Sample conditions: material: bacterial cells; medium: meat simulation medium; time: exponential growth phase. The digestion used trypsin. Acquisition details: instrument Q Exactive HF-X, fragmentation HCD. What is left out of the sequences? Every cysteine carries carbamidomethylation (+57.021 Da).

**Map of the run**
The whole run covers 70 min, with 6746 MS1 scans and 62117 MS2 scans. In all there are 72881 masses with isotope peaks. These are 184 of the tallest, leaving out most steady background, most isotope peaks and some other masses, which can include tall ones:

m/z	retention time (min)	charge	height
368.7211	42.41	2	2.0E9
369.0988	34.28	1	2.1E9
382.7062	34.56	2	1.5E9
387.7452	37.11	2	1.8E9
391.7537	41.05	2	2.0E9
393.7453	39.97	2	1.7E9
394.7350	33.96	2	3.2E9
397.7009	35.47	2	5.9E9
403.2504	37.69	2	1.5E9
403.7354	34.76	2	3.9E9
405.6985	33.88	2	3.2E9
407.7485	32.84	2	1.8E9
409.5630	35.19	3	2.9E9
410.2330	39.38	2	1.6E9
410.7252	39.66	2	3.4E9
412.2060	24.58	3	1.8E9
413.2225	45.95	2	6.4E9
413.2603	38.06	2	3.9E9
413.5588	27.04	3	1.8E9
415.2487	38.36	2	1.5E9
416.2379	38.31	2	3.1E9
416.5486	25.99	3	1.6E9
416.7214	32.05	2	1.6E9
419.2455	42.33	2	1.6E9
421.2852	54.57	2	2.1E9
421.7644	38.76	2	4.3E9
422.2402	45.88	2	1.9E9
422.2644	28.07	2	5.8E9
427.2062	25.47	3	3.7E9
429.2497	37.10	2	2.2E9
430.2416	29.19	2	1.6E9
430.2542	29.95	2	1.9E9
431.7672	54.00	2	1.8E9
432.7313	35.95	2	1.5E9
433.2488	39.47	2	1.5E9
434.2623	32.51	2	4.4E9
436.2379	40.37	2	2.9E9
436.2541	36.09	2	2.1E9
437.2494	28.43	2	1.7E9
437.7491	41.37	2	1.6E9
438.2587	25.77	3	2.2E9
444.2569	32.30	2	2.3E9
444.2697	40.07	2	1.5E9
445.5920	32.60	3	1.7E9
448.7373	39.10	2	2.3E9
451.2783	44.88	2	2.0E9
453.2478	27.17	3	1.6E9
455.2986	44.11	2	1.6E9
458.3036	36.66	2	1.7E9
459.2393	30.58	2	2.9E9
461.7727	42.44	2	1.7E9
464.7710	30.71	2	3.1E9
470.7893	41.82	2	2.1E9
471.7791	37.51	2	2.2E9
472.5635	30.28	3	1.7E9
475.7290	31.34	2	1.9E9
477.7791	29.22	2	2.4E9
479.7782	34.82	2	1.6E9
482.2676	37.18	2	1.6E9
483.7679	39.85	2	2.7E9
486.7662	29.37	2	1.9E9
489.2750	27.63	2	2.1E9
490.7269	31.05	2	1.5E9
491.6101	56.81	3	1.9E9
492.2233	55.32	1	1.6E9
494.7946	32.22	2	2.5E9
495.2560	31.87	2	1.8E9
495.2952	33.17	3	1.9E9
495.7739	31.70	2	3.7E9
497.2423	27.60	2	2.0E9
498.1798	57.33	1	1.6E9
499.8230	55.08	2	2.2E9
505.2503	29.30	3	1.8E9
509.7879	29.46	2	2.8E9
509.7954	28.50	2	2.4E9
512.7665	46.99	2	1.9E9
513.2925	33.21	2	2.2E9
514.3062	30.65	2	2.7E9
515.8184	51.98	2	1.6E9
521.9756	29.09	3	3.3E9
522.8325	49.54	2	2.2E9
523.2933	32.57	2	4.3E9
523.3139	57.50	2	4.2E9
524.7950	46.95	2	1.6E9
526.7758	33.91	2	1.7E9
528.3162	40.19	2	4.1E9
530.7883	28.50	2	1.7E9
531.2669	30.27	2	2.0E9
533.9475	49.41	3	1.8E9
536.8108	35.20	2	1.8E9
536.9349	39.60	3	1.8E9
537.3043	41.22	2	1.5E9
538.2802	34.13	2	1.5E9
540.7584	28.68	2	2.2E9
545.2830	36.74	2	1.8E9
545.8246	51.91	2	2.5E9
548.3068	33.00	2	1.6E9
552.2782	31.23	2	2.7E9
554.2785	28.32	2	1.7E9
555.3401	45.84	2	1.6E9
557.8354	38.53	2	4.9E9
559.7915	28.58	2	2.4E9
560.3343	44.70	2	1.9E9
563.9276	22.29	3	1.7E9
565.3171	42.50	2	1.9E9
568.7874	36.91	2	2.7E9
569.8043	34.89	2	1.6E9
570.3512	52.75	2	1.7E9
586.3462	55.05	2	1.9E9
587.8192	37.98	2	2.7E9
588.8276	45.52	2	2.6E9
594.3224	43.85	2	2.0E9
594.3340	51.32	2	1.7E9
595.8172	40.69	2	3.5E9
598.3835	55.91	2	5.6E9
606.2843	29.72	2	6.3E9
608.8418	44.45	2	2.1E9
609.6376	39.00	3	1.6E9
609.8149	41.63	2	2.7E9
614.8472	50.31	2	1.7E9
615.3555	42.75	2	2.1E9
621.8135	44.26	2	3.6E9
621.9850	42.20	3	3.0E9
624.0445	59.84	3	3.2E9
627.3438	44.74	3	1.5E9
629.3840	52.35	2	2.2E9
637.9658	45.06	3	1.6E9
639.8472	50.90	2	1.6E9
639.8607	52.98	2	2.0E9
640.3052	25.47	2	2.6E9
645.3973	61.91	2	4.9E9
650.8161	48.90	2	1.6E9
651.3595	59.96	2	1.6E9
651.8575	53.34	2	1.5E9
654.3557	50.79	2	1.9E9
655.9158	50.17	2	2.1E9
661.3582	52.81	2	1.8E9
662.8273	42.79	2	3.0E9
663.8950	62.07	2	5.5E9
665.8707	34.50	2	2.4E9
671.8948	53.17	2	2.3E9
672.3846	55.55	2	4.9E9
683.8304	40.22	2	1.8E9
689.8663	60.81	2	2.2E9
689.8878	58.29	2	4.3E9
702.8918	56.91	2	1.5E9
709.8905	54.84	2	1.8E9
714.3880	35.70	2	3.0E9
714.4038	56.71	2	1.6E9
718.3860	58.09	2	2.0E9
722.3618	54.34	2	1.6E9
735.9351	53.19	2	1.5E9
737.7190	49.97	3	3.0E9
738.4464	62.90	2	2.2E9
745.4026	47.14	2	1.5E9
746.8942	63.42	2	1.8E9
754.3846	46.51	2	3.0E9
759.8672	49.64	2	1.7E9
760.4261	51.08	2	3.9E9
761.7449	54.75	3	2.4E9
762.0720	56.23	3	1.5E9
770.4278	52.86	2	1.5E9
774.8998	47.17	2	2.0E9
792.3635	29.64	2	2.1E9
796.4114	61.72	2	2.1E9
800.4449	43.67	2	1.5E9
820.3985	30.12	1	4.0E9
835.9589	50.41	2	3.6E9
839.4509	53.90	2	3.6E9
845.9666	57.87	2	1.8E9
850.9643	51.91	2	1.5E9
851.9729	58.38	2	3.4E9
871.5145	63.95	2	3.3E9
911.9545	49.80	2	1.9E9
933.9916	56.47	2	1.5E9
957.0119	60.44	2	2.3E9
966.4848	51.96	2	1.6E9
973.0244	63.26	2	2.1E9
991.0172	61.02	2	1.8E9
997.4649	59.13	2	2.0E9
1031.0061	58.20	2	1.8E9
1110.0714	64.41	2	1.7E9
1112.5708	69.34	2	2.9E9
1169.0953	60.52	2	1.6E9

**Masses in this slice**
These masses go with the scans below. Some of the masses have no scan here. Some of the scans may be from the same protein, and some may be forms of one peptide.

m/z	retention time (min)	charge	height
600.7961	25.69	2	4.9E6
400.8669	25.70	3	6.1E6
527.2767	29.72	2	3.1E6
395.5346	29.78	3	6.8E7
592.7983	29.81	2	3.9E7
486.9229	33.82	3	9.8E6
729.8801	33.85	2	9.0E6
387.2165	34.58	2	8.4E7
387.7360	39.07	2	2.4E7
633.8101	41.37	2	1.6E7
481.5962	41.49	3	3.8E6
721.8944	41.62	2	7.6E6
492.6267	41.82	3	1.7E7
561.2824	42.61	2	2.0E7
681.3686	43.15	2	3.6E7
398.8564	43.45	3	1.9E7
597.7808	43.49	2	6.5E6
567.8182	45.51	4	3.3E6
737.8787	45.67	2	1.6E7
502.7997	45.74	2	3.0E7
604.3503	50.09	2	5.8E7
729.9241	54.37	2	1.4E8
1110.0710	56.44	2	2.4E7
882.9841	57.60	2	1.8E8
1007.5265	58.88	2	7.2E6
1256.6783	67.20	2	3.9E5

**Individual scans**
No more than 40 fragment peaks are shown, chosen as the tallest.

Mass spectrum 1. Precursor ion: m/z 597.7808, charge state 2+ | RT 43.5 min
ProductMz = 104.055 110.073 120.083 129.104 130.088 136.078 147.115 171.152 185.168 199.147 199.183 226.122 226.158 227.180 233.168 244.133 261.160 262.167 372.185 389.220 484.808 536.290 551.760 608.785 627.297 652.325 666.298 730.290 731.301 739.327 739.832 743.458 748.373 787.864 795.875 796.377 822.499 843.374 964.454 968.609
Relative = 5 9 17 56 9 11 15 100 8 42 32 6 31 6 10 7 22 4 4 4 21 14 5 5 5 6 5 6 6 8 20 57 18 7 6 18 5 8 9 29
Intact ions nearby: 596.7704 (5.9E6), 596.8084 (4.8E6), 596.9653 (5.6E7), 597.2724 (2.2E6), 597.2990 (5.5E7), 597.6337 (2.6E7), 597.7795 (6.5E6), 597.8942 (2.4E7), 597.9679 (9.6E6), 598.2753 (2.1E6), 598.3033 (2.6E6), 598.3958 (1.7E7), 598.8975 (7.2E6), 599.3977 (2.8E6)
Call: MGSDTFHFPR (prob. 60%)
Source protein: tRNA N6-adenosine threonylcarbamoyltransferase (tsaD, A0A7Z8D0S6), if the peptide is right
Peak identities:
  104.055 immonium M
  110.073 immonium H
  120.083 immonium F

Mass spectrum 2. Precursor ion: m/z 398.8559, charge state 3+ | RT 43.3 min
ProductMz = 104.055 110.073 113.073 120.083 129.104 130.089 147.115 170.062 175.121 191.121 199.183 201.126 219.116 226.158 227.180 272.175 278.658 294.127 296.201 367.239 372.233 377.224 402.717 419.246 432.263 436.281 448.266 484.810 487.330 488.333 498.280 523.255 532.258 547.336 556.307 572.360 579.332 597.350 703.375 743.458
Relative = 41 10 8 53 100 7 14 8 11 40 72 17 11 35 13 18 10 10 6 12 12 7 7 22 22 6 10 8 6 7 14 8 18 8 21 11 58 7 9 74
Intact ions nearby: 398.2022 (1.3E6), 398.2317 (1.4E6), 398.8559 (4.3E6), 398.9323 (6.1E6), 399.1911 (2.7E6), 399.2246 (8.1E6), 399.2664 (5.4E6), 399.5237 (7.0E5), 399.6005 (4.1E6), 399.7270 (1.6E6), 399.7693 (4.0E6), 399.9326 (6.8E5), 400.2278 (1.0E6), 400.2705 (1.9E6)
Call: MGSDTFHFPR (prob. 99%)
Source protein: tRNA N6-adenosine threonylcarbamoyltransferase (tsaD, A0A7Z8D0S6)
Peak identities:
  104.055 immonium M
  110.073 immonium H
  120.083 immonium F
  175.121 y1
  272.175 y2
  278.658 y4^2+
  402.717 y6^2+
  419.246 y3
  523.255 y9-H2O^2+
  532.258 y9^2+
  556.307 y4
  703.375 y5
Probable second peptide in the scan: IIPKPVVAMVK, 3+, precursor 398.93. Ions: y1 147.115, b2 227.180, y3 377.224, y4 448.266, y5 547.336, y7 743.458

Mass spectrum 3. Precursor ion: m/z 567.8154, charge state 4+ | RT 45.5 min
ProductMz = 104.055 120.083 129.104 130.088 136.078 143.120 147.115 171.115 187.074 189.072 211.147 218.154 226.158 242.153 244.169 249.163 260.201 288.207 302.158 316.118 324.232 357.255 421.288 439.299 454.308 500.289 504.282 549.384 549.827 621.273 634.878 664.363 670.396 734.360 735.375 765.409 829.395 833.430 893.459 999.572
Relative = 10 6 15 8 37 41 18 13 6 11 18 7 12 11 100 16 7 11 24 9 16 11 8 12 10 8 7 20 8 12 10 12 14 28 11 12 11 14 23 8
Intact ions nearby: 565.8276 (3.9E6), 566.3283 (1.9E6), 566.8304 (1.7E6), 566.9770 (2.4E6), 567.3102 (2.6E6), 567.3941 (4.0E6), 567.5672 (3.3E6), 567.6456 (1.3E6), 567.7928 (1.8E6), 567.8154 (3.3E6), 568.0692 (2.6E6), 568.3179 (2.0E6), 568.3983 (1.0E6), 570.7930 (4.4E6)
Call: YLGGHSDVVAGLVATNRPEIAK via the M+1 peak (prob. 90%)
Source protein: Cystathionine beta-lyase (CKN69_02740, A0A7Z8CZS8)
Peak identities:
  129.104 y1-H2O
  130.088 y1-NH3
  136.078 immonium Y
  147.115 y1
  218.154 y2
  242.153 int AGL
  249.163 a2
  500.289 y9^2+
  549.827 y10^2+
  634.878 y12^2+
  664.363 y20^3+
  670.396 y13^2+
  829.395 b8
  999.572 y9

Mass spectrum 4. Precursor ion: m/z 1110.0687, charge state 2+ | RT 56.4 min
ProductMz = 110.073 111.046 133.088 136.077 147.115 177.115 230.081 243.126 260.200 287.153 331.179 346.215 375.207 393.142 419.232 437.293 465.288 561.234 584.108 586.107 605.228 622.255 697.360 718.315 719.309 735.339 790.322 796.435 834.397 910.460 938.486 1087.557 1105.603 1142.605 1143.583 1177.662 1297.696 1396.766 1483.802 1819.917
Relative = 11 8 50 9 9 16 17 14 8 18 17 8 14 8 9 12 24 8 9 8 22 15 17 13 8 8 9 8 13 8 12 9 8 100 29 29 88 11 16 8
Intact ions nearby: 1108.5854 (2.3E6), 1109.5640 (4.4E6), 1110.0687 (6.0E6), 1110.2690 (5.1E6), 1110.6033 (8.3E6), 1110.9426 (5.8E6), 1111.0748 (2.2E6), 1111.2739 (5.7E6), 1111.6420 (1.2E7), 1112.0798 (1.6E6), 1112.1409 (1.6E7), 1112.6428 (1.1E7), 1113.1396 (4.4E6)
Call: DNYTGALSVPIYQVSTYAQK via the M+1 peak (prob. 99%)
Source protein: Cystathionine beta-lyase (CKN69_02740, A0A7Z8CZS8)
Peak identities:
  136.077 immonium Y
  147.115 y1
  230.081 b2
  346.215 y3
  393.142 b3
  605.228 b6-NH3
  622.255 b6
  697.360 y6
  718.315 b7-NH3
  735.339 b7
  796.435 y7
  1087.557 y9
  1297.696 y11
  1396.766 y12
  1483.802 y13

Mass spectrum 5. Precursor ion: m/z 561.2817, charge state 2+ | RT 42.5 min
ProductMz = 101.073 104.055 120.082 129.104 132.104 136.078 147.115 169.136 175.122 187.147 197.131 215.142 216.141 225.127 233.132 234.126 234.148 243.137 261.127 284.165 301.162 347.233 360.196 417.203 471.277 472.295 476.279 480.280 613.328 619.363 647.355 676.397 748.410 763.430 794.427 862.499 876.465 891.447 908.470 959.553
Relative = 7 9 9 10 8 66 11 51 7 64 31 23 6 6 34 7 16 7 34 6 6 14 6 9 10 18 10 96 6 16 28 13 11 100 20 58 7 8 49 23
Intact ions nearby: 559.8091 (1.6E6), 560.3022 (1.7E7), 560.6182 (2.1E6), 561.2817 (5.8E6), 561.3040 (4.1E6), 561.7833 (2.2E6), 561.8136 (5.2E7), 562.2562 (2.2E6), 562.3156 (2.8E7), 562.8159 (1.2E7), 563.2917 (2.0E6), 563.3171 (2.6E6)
Call: MNQEFPSIR (prob. 90%)
Source protein: tRNA N6-adenosine threonylcarbamoyltransferase (tsaD, A0A7Z8D0S6)
Peak identities:
  101.073 immonium Q
  104.055 immonium M
  120.082 immonium F
  175.122 y1
  472.295 y4
  619.363 y5
  748.410 y6
  876.465 y7
Probable second peptide in the scan: YPVSSLEISK, 2+, precursor 561.81. Ions: y1 147.115, y2 234.148, b2 261.127, y3 347.233, b3 360.196, y4 476.279, y6 676.397, y7 763.430, y8 862.499, y9 959.553

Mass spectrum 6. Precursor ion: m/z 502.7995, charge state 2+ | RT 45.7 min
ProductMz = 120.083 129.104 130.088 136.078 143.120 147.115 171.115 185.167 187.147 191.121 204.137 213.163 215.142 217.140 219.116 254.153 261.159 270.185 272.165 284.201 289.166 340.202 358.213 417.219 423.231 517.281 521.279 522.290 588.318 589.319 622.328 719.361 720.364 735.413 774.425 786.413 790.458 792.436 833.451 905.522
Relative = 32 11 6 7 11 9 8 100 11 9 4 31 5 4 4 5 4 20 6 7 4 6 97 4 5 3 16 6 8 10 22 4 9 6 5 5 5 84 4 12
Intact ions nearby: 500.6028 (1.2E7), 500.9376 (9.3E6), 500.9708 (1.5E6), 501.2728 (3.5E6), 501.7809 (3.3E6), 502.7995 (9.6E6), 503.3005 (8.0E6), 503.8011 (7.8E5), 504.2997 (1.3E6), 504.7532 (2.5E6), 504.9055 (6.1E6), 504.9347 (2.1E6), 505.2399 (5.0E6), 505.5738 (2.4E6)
Call: VLGLTYPGGK (prob. 99%)
Source protein: tRNA N6-adenosine threonylcarbamoyltransferase (tsaD, A0A7Z8D0S6)
Peak identities:
  129.104 y1-H2O
  130.088 y1-NH3
  136.078 immonium Y
  143.120 int LG-CO
  147.115 y1
  171.115 int LG
  185.167 a2
  187.147 int LT-CO
  204.137 y2
  213.163 b2
  215.142 int LT
  254.153 int GLT-H2O
  261.159 y3
  270.185 b3
  272.165 int GLT
  284.201 int LGL
  340.202 y4-H2O
  358.213 y4
  521.279 y5
  622.328 y6
  735.413 y7
  774.425 y8-H2O
  792.436 y8
  905.522 y9

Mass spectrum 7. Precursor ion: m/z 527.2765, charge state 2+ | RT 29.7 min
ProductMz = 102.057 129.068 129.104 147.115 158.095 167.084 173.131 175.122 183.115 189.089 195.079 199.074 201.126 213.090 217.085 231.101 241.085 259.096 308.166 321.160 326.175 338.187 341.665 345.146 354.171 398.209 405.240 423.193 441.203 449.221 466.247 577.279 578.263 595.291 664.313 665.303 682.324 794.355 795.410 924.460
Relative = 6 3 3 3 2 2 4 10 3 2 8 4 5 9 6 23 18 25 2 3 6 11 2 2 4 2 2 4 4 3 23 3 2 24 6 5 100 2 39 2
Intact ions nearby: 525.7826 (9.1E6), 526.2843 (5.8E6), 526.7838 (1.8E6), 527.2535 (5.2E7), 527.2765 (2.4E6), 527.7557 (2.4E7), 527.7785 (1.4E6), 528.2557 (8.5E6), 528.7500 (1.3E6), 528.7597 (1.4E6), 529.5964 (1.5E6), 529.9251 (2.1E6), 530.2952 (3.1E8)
Call: DEHQVNALK (prob. 40%)
Source protein: Cystathionine beta-lyase (CKN69_02740, A0A7Z8CZS8), if the peptide is right
Peak identities:
  147.115 y1
  217.085 a2
  405.240 y7^2+
  794.355 b7

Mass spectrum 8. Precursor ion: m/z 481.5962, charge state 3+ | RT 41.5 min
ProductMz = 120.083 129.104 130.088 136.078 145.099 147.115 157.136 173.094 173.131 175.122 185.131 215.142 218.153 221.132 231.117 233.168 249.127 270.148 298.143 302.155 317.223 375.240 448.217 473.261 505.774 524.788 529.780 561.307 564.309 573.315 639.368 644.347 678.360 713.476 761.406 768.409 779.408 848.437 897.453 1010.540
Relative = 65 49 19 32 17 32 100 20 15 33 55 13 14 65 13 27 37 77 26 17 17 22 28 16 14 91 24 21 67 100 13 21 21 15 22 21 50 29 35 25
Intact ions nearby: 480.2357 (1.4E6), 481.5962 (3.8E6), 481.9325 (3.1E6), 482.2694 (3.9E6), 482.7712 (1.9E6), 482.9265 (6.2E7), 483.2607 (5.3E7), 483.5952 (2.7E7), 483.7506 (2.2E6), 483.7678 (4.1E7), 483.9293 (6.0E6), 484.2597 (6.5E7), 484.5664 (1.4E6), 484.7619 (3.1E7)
Call: IATFLEENAHVAK (prob. 90%)
Source protein: Cystathionine beta-lyase (CKN69_02740, A0A7Z8CZS8)
Peak identities:
  120.083 immonium F
  129.104 y1-H2O
  130.088 y1-NH3
  147.115 y1
  157.136 a2
  185.131 b2
  218.153 y2
  317.223 y3
  505.774 y9^2+
  639.368 y6
  768.409 y7
  897.453 y8
  1010.540 y9

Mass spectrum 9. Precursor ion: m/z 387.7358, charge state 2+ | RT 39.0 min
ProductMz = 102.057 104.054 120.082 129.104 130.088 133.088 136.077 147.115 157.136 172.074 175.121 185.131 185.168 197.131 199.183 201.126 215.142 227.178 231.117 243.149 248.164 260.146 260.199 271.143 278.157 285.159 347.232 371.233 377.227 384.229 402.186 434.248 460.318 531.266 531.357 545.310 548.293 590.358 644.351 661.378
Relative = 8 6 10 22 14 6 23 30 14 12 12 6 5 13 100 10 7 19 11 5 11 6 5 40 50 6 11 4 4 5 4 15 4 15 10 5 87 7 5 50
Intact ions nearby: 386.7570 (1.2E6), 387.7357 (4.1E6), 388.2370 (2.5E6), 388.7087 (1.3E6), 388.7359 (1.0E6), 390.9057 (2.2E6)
Call: LLNGVMK (prob. 99%)
Source protein: Cystathionine beta-lyase (CKN69_02740, A0A7Z8CZS8)
Peak identities:
  104.054 immonium M
  129.104 y1-H2O
  130.088 y1-NH3
  147.115 y1
  172.074 int NG
  199.183 a2
  227.178 b2
  231.117 int VM
  260.146 y2-H2O
  271.143 int NGV
  278.157 y2
  285.159 int LNG
  377.227 y3
  384.229 int LNGV
  402.186 int NGVM
  434.248 y4
  531.266 y5-NH3
  548.293 y5
  644.351 y6-NH3
  661.378 y6

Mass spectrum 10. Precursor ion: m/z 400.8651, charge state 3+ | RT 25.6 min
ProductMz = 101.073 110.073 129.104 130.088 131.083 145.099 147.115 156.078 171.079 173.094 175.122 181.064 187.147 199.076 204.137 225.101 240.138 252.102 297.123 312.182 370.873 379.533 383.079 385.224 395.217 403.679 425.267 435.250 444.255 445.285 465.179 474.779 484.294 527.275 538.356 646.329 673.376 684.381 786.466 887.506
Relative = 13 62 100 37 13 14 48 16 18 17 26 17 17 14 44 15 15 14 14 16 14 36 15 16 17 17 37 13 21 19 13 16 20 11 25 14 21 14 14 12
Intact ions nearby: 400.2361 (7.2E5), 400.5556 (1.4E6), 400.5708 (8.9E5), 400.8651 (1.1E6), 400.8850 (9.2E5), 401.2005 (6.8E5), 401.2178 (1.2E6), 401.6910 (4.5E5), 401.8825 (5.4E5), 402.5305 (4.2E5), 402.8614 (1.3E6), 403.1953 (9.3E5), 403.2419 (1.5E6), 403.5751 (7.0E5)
Call: M(ox)DEHQVNALK (prob. 90%)
Source protein: Cystathionine beta-lyase (CKN69_02740, A0A7Z8CZS8)
Peak identities:
  110.073 immonium H
  130.088 y1-NH3
  147.115 y1
  445.285 y4
  527.275 y9^2+

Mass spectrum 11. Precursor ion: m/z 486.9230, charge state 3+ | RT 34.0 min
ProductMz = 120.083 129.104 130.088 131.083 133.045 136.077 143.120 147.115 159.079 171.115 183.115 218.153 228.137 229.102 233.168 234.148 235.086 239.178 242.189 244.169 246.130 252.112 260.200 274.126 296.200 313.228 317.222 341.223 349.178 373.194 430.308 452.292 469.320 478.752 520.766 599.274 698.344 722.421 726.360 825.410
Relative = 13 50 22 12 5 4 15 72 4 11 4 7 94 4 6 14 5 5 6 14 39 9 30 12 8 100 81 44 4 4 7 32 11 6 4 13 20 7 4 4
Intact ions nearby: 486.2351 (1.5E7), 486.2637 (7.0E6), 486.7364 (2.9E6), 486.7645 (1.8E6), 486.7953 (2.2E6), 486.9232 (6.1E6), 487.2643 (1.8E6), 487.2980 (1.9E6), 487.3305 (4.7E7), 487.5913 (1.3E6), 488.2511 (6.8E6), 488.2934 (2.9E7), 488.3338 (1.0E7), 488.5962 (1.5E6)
Call: SAFINTVHNAEQK (prob. 90%)
Source protein: tRNA N6-adenosine threonylcarbamoyltransferase (tsaD, A0A7Z8D0S6)
Peak identities:
  120.083 immonium F
  129.104 y1-H2O
  130.088 y1-NH3
  131.083 a2
  147.115 y1
  159.079 b2
  520.766 y9^2+
  726.360 y6
Probable second peptide in the scan: CLVSYDSK, 2+, precursor 486.24. Ions: y2 234.148, b2 274.126, y3 349.178, b3 373.194, y5 599.274, y6 698.344

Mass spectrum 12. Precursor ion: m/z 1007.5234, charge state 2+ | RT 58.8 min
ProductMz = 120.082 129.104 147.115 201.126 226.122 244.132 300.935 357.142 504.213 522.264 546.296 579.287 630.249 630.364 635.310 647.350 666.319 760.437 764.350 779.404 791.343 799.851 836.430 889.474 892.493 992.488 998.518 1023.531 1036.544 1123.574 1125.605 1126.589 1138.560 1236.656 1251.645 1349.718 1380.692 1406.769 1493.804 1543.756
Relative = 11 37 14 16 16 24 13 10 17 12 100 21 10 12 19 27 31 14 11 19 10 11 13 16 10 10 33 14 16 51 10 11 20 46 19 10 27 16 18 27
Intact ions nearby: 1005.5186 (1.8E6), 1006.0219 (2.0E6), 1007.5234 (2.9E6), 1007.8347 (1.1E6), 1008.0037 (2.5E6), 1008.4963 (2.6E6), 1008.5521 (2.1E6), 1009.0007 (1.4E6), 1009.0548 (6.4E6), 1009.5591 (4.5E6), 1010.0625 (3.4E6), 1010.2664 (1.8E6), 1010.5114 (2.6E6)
Call: QSTGFSGIISFELTPGSSAK (prob. 90%)
Source protein: Cystathionine beta-lyase (CKN69_02740, A0A7Z8CZS8)
Peak identities:
  120.082 immonium F
  129.104 y1-H2O
  147.115 y1
  201.126 y2-NH3
  357.142 b4-NH3
  504.213 b5-NH3
  546.296 y6
  647.350 y7
  760.437 y8
  889.474 y9
  998.518 parent-H2O^2+
  1036.544 y10
  1123.574 y11
  1236.656 y12
  1406.769 y14
  1493.804 y15
Probable second peptide in the scan: DLDKYELDMLLSGPYDK, 2+, precursor 1008.00. Ions: y4 522.264, y5 579.287, b5 635.310, y6 666.319, y7 779.404, y8 892.493, y9 1023.531, y10 1138.560, y11 1251.645, y12 1380.692, y13 1543.756

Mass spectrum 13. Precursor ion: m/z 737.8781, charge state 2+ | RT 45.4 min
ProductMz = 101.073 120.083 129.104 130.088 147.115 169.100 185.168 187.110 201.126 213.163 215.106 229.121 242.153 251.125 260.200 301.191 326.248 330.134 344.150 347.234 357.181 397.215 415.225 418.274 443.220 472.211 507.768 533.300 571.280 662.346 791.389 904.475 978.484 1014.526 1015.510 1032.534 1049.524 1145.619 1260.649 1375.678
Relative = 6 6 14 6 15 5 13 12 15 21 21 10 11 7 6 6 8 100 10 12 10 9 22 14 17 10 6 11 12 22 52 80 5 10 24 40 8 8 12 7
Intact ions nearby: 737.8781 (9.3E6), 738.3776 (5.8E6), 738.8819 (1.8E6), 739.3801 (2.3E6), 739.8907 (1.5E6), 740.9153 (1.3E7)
Call: VDDLQLEEDASIK (prob. 99%)
Source protein: acylphosphatase (CKN69_12540, A0A2R8A1J1)
Peak identities:
  101.073 immonium Q
  129.104 y1-H2O
  130.088 y1-NH3
  147.115 y1
  187.110 a2
  201.126 int SI
  215.106 b2
  229.121 int DL
  242.153 int LQ
  260.200 y2
  330.134 b3
  344.150 int DDL
  347.234 y3
  357.181 int DLQ
  415.225 a4
  418.274 y4
  443.220 b4
  472.211 int DDLQ
  507.768 y9-H2O^2+
  533.300 y5
  571.280 b5
  662.346 y6
  791.389 y7
  904.475 y8
  1014.526 y9-H2O
  1015.510 y9-NH3
  1032.534 y9
  1145.619 y10
  1260.649 y11
  1375.678 y12

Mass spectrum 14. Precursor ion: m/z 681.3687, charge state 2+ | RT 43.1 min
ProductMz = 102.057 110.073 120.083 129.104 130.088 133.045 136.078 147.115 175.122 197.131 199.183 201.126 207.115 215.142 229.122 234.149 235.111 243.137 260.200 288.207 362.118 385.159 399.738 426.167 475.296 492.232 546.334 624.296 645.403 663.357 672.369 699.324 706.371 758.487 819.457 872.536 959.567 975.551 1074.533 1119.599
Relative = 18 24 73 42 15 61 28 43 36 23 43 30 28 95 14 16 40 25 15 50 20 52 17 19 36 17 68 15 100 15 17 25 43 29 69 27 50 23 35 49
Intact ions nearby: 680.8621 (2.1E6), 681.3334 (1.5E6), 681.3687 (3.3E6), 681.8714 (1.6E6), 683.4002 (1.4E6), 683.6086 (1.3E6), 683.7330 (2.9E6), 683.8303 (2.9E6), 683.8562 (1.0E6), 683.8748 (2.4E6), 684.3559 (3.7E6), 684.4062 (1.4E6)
Call: EICSNIVASQIK (prob. 99%)
Source protein: tRNA N6-adenosine threonylcarbamoyltransferase (tsaD, A0A7Z8D0S6)
Peak identities:
  102.057 a1
  129.104 y1-H2O
  130.088 y1-NH3
  133.045 immonium C(cam)
  147.115 y1
  215.142 a2
  243.137 b2
  260.200 y2
  362.118 int CSN
  385.159 b3-H2O
  475.296 y4
  546.334 y5
  645.403 y6
  672.369 parent-H2O^2+
  699.324 b6-H2O
  758.487 y7
  872.536 y8
  959.567 y9
  1119.599 y10

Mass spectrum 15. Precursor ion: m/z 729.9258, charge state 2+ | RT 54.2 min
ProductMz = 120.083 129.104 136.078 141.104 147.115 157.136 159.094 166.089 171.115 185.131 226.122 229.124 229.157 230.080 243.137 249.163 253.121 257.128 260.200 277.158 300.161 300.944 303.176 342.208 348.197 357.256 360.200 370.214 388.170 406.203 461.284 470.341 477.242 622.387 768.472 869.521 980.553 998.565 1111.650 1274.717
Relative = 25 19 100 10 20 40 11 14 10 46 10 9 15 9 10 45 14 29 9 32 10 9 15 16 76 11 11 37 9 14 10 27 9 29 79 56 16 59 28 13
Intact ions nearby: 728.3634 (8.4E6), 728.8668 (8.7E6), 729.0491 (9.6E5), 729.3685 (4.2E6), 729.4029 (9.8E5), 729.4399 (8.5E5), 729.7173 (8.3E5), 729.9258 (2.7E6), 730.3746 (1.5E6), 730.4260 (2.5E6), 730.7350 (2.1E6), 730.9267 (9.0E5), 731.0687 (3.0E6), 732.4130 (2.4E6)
Call: AIYLETPSNPLLK (prob. 99%)
Source protein: Cystathionine beta-lyase (CKN69_02740, A0A7Z8CZS8)
Peak identities:
  129.104 y1-H2O
  136.078 immonium Y
  147.115 y1
  157.136 a2
  185.131 b2
  243.137 int LE
  249.163 int IY-CO
  260.200 y2
  277.158 int IY
  348.197 b3
  406.203 int YLE
  461.284 b4
  470.341 y4
  768.472 y7
  869.521 y8
  980.553 y9-H2O
  998.565 y9
  1111.650 y10
  1274.717 y11

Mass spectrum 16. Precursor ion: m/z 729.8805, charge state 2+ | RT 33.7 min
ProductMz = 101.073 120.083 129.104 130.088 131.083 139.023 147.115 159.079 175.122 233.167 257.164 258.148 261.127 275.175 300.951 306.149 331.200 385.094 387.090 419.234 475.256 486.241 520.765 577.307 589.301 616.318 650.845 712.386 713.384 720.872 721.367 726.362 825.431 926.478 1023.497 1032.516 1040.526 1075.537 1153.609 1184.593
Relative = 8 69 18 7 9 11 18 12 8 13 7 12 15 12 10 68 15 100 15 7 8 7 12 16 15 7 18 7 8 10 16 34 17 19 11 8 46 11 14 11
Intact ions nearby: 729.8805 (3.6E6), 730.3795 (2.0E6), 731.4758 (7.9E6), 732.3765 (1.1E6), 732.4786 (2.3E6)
Same neutral mass as scan 11, at another charge and at about the same time. The peaks in common include scan 11's b2, y1, y6 and y9^2+.
Call: SAFINTVHNAEQK (prob. 99%)
Source protein: tRNA N6-adenosine threonylcarbamoyltransferase (tsaD, A0A7Z8D0S6)
Peak identities:
  101.073 immonium Q
  120.083 immonium F
  129.104 y1-H2O
  130.088 y1-NH3
  131.083 a2
  147.115 y1
  159.079 b2
  257.164 y2-H2O
  258.148 y2-NH3
  275.175 y2
  306.149 b3
  419.234 b4
  475.256 y4
  520.765 y9^2+
  577.307 y10^2+
  589.301 y5
  616.318 b6-H2O
  650.845 y11^2+
  720.872 parent-H2O^2+
  721.367 parent-NH3^2+
  726.362 y6
  825.431 y7
  926.478 y8
  1023.497 y9-NH3
  1040.526 y9
  1153.609 y10
  1184.593 b11

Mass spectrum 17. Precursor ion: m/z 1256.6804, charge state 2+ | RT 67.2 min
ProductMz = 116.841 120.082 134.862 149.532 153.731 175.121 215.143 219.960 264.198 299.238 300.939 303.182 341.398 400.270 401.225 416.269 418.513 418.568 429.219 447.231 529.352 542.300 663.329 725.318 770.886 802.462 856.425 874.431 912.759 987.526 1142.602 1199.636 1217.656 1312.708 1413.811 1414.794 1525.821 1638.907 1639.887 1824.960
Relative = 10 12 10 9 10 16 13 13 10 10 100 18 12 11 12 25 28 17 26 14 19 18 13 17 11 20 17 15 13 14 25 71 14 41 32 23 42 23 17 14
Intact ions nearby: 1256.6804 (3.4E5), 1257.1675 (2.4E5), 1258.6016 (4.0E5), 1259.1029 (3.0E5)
Call: EIGFLQN(deam)AIGGVLGPQDSWLLQR (prob. 95%)
Source protein: Cystathionine beta-lyase (CKN69_02740, A0A7Z8CZS8)
Peak identities:
  120.082 immonium F
  175.121 y1
  215.143 a2
  303.182 y2
  416.269 y3
  429.219 b4-H2O
  447.231 b4
  529.352 y4
  542.300 b5-H2O
  802.462 y6
  856.425 b8-H2O
  874.431 b8
  987.526 b9
  1142.602 y9
  1199.636 y10
  1312.708 y11
  1525.821 y14
  1638.907 y15
  1824.960 y17

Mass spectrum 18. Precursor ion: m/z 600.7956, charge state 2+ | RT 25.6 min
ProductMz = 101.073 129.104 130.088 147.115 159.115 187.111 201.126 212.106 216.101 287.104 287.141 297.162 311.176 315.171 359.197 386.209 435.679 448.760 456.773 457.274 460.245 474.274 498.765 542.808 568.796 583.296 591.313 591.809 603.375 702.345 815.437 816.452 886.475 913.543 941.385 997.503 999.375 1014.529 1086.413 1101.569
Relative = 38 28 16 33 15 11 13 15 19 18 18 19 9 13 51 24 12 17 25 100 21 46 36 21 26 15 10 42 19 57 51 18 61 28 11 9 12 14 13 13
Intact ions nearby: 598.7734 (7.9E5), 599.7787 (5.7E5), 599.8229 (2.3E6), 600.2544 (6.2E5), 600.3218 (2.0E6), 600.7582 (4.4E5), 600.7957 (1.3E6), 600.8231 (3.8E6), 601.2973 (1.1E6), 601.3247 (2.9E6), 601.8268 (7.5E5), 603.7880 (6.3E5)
Call: M(ox)DEHQVNALK (prob. 90%)
Source protein: Cystathionine beta-lyase (CKN69_02740, A0A7Z8CZS8)
Peak identities:
  130.088 y1-NH3
  147.115 y1
  435.679 b7^2+
  941.385 b8

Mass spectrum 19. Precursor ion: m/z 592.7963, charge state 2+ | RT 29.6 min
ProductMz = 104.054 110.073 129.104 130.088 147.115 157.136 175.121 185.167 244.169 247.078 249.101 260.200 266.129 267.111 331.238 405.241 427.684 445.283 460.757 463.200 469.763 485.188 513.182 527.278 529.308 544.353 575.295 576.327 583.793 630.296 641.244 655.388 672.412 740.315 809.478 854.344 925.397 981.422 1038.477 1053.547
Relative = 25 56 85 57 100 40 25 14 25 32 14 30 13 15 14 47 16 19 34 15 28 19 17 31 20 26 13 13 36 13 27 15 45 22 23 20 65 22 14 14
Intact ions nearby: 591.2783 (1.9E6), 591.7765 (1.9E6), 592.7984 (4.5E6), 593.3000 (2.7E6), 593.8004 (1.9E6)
Compared with scan 10, this peptide measures about 16.00 Da lighter. The peaks in common include that scan's y1, y4 and y9^2+.
Call: MDEHQVNALK (prob. 99%)
Source protein: Cystathionine beta-lyase (CKN69_02740, A0A7Z8CZS8)
Peak identities:
  104.054 immonium M
  110.073 immonium H
  129.104 y1-H2O
  130.088 y1-NH3
  147.115 y1
  247.078 b2
  249.101 int EH-H2O
  260.200 y2
  266.129 int HQ
  267.111 int EH
  331.238 y3
  405.241 y7^2+
  427.684 b7^2+
  445.283 y4
  460.757 y8-H2O^2+
  463.200 b8^2+
  469.763 y8^2+
  485.188 a4
  513.182 b4
  527.278 y9^2+
  544.353 y5
  583.793 parent-H2O^2+
  641.244 b5
  655.388 y6-NH3
  672.412 y6
  740.315 b6
  809.478 y7
  925.397 b8
  1038.477 b9
  1053.547 y9

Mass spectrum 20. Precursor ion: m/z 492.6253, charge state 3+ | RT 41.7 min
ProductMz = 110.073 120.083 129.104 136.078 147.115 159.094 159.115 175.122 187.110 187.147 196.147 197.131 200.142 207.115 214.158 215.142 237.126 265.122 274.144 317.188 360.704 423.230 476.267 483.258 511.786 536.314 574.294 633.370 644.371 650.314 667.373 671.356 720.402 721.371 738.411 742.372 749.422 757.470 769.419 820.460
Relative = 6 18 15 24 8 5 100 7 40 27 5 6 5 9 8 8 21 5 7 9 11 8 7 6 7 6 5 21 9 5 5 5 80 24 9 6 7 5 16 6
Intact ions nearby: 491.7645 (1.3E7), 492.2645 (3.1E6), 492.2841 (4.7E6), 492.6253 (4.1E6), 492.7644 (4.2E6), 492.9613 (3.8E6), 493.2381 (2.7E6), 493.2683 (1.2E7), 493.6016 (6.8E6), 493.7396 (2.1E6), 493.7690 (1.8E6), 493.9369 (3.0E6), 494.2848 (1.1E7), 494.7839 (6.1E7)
Call: QLVLAGGVAANHGLR (prob. 90%)
Source protein: tRNA N6-adenosine threonylcarbamoyltransferase (tsaD, A0A7Z8D0S6)
Peak identities:
  110.073 immonium H
  175.122 y1
  214.158 a2
  476.267 y10^2+
  511.786 y11^2+
  667.373 y6
  738.411 y7
  820.460 y8-NH3

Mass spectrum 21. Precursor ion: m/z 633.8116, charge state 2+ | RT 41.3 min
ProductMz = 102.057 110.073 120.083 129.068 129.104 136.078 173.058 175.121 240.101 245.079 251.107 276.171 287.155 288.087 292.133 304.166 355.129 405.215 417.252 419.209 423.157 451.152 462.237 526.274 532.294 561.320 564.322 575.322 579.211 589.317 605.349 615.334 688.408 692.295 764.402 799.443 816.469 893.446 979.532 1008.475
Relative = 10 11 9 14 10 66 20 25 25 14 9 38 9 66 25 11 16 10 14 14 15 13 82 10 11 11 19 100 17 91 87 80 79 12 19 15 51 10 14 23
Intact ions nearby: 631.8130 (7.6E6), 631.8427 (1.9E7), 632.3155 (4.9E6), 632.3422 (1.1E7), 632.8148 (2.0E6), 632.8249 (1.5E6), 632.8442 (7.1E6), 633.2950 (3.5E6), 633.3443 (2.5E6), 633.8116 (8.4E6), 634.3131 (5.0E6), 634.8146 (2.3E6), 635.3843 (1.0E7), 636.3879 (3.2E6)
Call: DGDYQIIGETR (prob. 99%)
Source protein: tRNA N6-adenosine threonylcarbamoyltransferase (tsaD, A0A7Z8D0S6)
Peak identities:
  102.057 immonium E
  136.078 immonium Y
  173.058 b2
  175.121 y1
  276.171 y2
  288.087 b3
  292.133 int YQ
  405.215 y3
  423.157 a4
  451.152 b4
  462.237 y4
  575.322 y5
  579.211 b5
  688.408 y6
  692.295 b6
  799.443 y7-NH3
  816.469 y7
  979.532 y8
Probable second peptide in the scan: EQDEEAFLER, 2+, precursor 633.29. Ions: y2 304.166, y3 417.252, y4 564.322, y6 764.402, y7 893.446, y8 1008.475

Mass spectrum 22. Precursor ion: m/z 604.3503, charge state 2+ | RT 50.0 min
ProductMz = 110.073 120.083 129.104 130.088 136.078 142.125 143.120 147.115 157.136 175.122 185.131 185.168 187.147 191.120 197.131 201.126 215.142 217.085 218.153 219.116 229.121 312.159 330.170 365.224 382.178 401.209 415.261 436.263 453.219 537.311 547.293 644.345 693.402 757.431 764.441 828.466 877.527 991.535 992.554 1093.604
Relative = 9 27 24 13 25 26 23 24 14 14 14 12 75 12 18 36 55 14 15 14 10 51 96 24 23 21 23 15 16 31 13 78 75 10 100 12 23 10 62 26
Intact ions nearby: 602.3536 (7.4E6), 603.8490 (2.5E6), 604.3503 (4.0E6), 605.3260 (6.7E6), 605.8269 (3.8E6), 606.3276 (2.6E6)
Call: ITDIAGVTAFAK via the M+1 peak (prob. 99%)
Source protein: Cystathionine beta-lyase (CKN69_02740, A0A7Z8CZS8)
Peak identities:
  120.083 immonium F
  129.104 y1-H2O
  130.088 y1-NH3
  147.115 y1
  157.136 int IA-CO
  185.131 int IA
  187.147 a2
  191.120 int AF-CO
  197.131 b2-H2O
  201.126 y2-NH3
  215.142 b2
  217.085 int TD
  218.153 y2
  219.116 int AF
  229.121 int DI
  312.159 b3-H2O
  330.170 b3
  365.224 y3
  401.209 int TDIA
  436.263 y4
  537.311 y5
  693.402 y7
  764.441 y8
  877.527 y9
  992.554 y10
  1093.604 y11

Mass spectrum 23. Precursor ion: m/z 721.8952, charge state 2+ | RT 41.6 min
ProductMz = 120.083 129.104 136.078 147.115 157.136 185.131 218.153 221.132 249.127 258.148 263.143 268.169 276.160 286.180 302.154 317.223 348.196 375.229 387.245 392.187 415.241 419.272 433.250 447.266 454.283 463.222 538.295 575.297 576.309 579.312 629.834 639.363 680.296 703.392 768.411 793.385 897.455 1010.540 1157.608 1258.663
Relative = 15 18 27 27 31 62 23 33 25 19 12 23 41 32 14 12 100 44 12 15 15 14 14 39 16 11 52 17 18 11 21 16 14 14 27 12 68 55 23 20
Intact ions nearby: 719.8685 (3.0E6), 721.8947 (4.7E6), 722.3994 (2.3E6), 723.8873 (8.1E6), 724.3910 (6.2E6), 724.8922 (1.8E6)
The same neutral mass as scan 8, in a different charge state and at about the same time. Shared peaks include that scan's b2, y1, y2, y3, y6, y7, y8 and y9.
Call: IATFLEENAHVAK (prob. 99%)
Source protein: Cystathionine beta-lyase (CKN69_02740, A0A7Z8CZS8)
Peak identities:
  120.083 immonium F
  129.104 y1-H2O
  147.115 y1
  157.136 a2
  185.131 b2
  218.153 y2
  221.132 int TF-CO
  249.127 int TF
  268.169 b3-H2O
  286.180 b3
  317.223 y3
  415.241 b4-H2O
  433.250 b4
  454.283 y4
  579.312 y10^2+
  629.834 y11^2+
  639.363 y6
  768.411 y7
  897.455 y8
  1010.540 y9
  1157.608 y10
  1258.663 y11

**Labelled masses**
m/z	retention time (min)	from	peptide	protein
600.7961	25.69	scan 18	M(ox)DEHQVNALK	Cystathionine beta-lyase (A0A7Z8CZS8)
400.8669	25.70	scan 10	M(ox)DEHQVNALK	Cystathionine beta-lyase (A0A7Z8CZS8)
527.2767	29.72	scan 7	DEHQVNALK (only a guess)	Cystathionine beta-lyase (A0A7Z8CZS8), if the peptide is right
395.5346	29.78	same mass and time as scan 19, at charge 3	MDEHQVNALK	Cystathionine beta-lyase (A0A7Z8CZS8)
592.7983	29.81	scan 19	MDEHQVNALK	Cystathionine beta-lyase (A0A7Z8CZS8)
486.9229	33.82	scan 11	SAFINTVHNAEQK	tsaD
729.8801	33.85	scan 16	SAFINTVHNAEQK	tsaD
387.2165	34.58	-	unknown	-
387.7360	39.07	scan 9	LLNGVMK	Cystathionine beta-lyase (A0A7Z8CZS8)
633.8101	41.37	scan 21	DGDYQIIGETR	tsaD
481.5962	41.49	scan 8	IATFLEENAHVAK	Cystathionine beta-lyase (A0A7Z8CZS8)
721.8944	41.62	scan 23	IATFLEENAHVAK	Cystathionine beta-lyase (A0A7Z8CZS8)
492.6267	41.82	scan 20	QLVLAGGVAANHGLR	tsaD
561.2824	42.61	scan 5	MNQEFPSIR	tsaD
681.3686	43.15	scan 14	EICSNIVASQIK	tsaD
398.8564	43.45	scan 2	MGSDTFHFPR	tsaD
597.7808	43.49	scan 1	MGSDTFHFPR (uncertain)	tsaD, if the peptide is right
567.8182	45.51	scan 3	YLGGHSDVVAGLVATNRPEIAK via the M+1 peak	Cystathionine beta-lyase (A0A7Z8CZS8)
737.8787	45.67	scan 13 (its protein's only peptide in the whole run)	VDDLQLEEDASIK	acylphosphatase (A0A2R8A1J1) (rests on one peptide)
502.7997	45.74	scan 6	VLGLTYPGGK	tsaD
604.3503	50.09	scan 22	ITDIAGVTAFAK via the M+1 peak	Cystathionine beta-lyase (A0A7Z8CZS8)
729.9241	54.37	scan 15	AIYLETPSNPLLK	Cystathionine beta-lyase (A0A7Z8CZS8)
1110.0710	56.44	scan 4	DNYTGALSVPIYQVSTYAQK via the M+1 peak	Cystathionine beta-lyase (A0A7Z8CZS8)
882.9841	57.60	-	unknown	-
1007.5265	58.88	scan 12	QSTGFSGIISFELTPGSSAK	Cystathionine beta-lyase (A0A7Z8CZS8)
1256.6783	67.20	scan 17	EIGFLQN(deam)AIGGVLGPQDSWLLQR	Cystathionine beta-lyase (A0A7Z8CZS8)

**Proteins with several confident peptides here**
- Scans 2, 5, 6, 11, 14, 16, 20 and 21: 7 peptides of tRNA N6-adenosine threonylcarbamoyltransferase (tsaD, A0A7Z8D0S6). These scans cover residues 28-39, 152-162, 176-185, 193-202, 219-231, 267-281 and 288-296 of its 342 residues. Scan 1 may belong here too.
- Scans 3, 4, 8, 9, 10, 12, 15, 17, 18, 19, 22 and 23: 9 peptides of Cystathionine beta-lyase (CKN69_02740, A0A7Z8CZS8). These scans cover residues 15-34, 104-110, 137-161, 196-240, 249-271 and 289-308 of its 381 residues. Scan 7 may belong here too.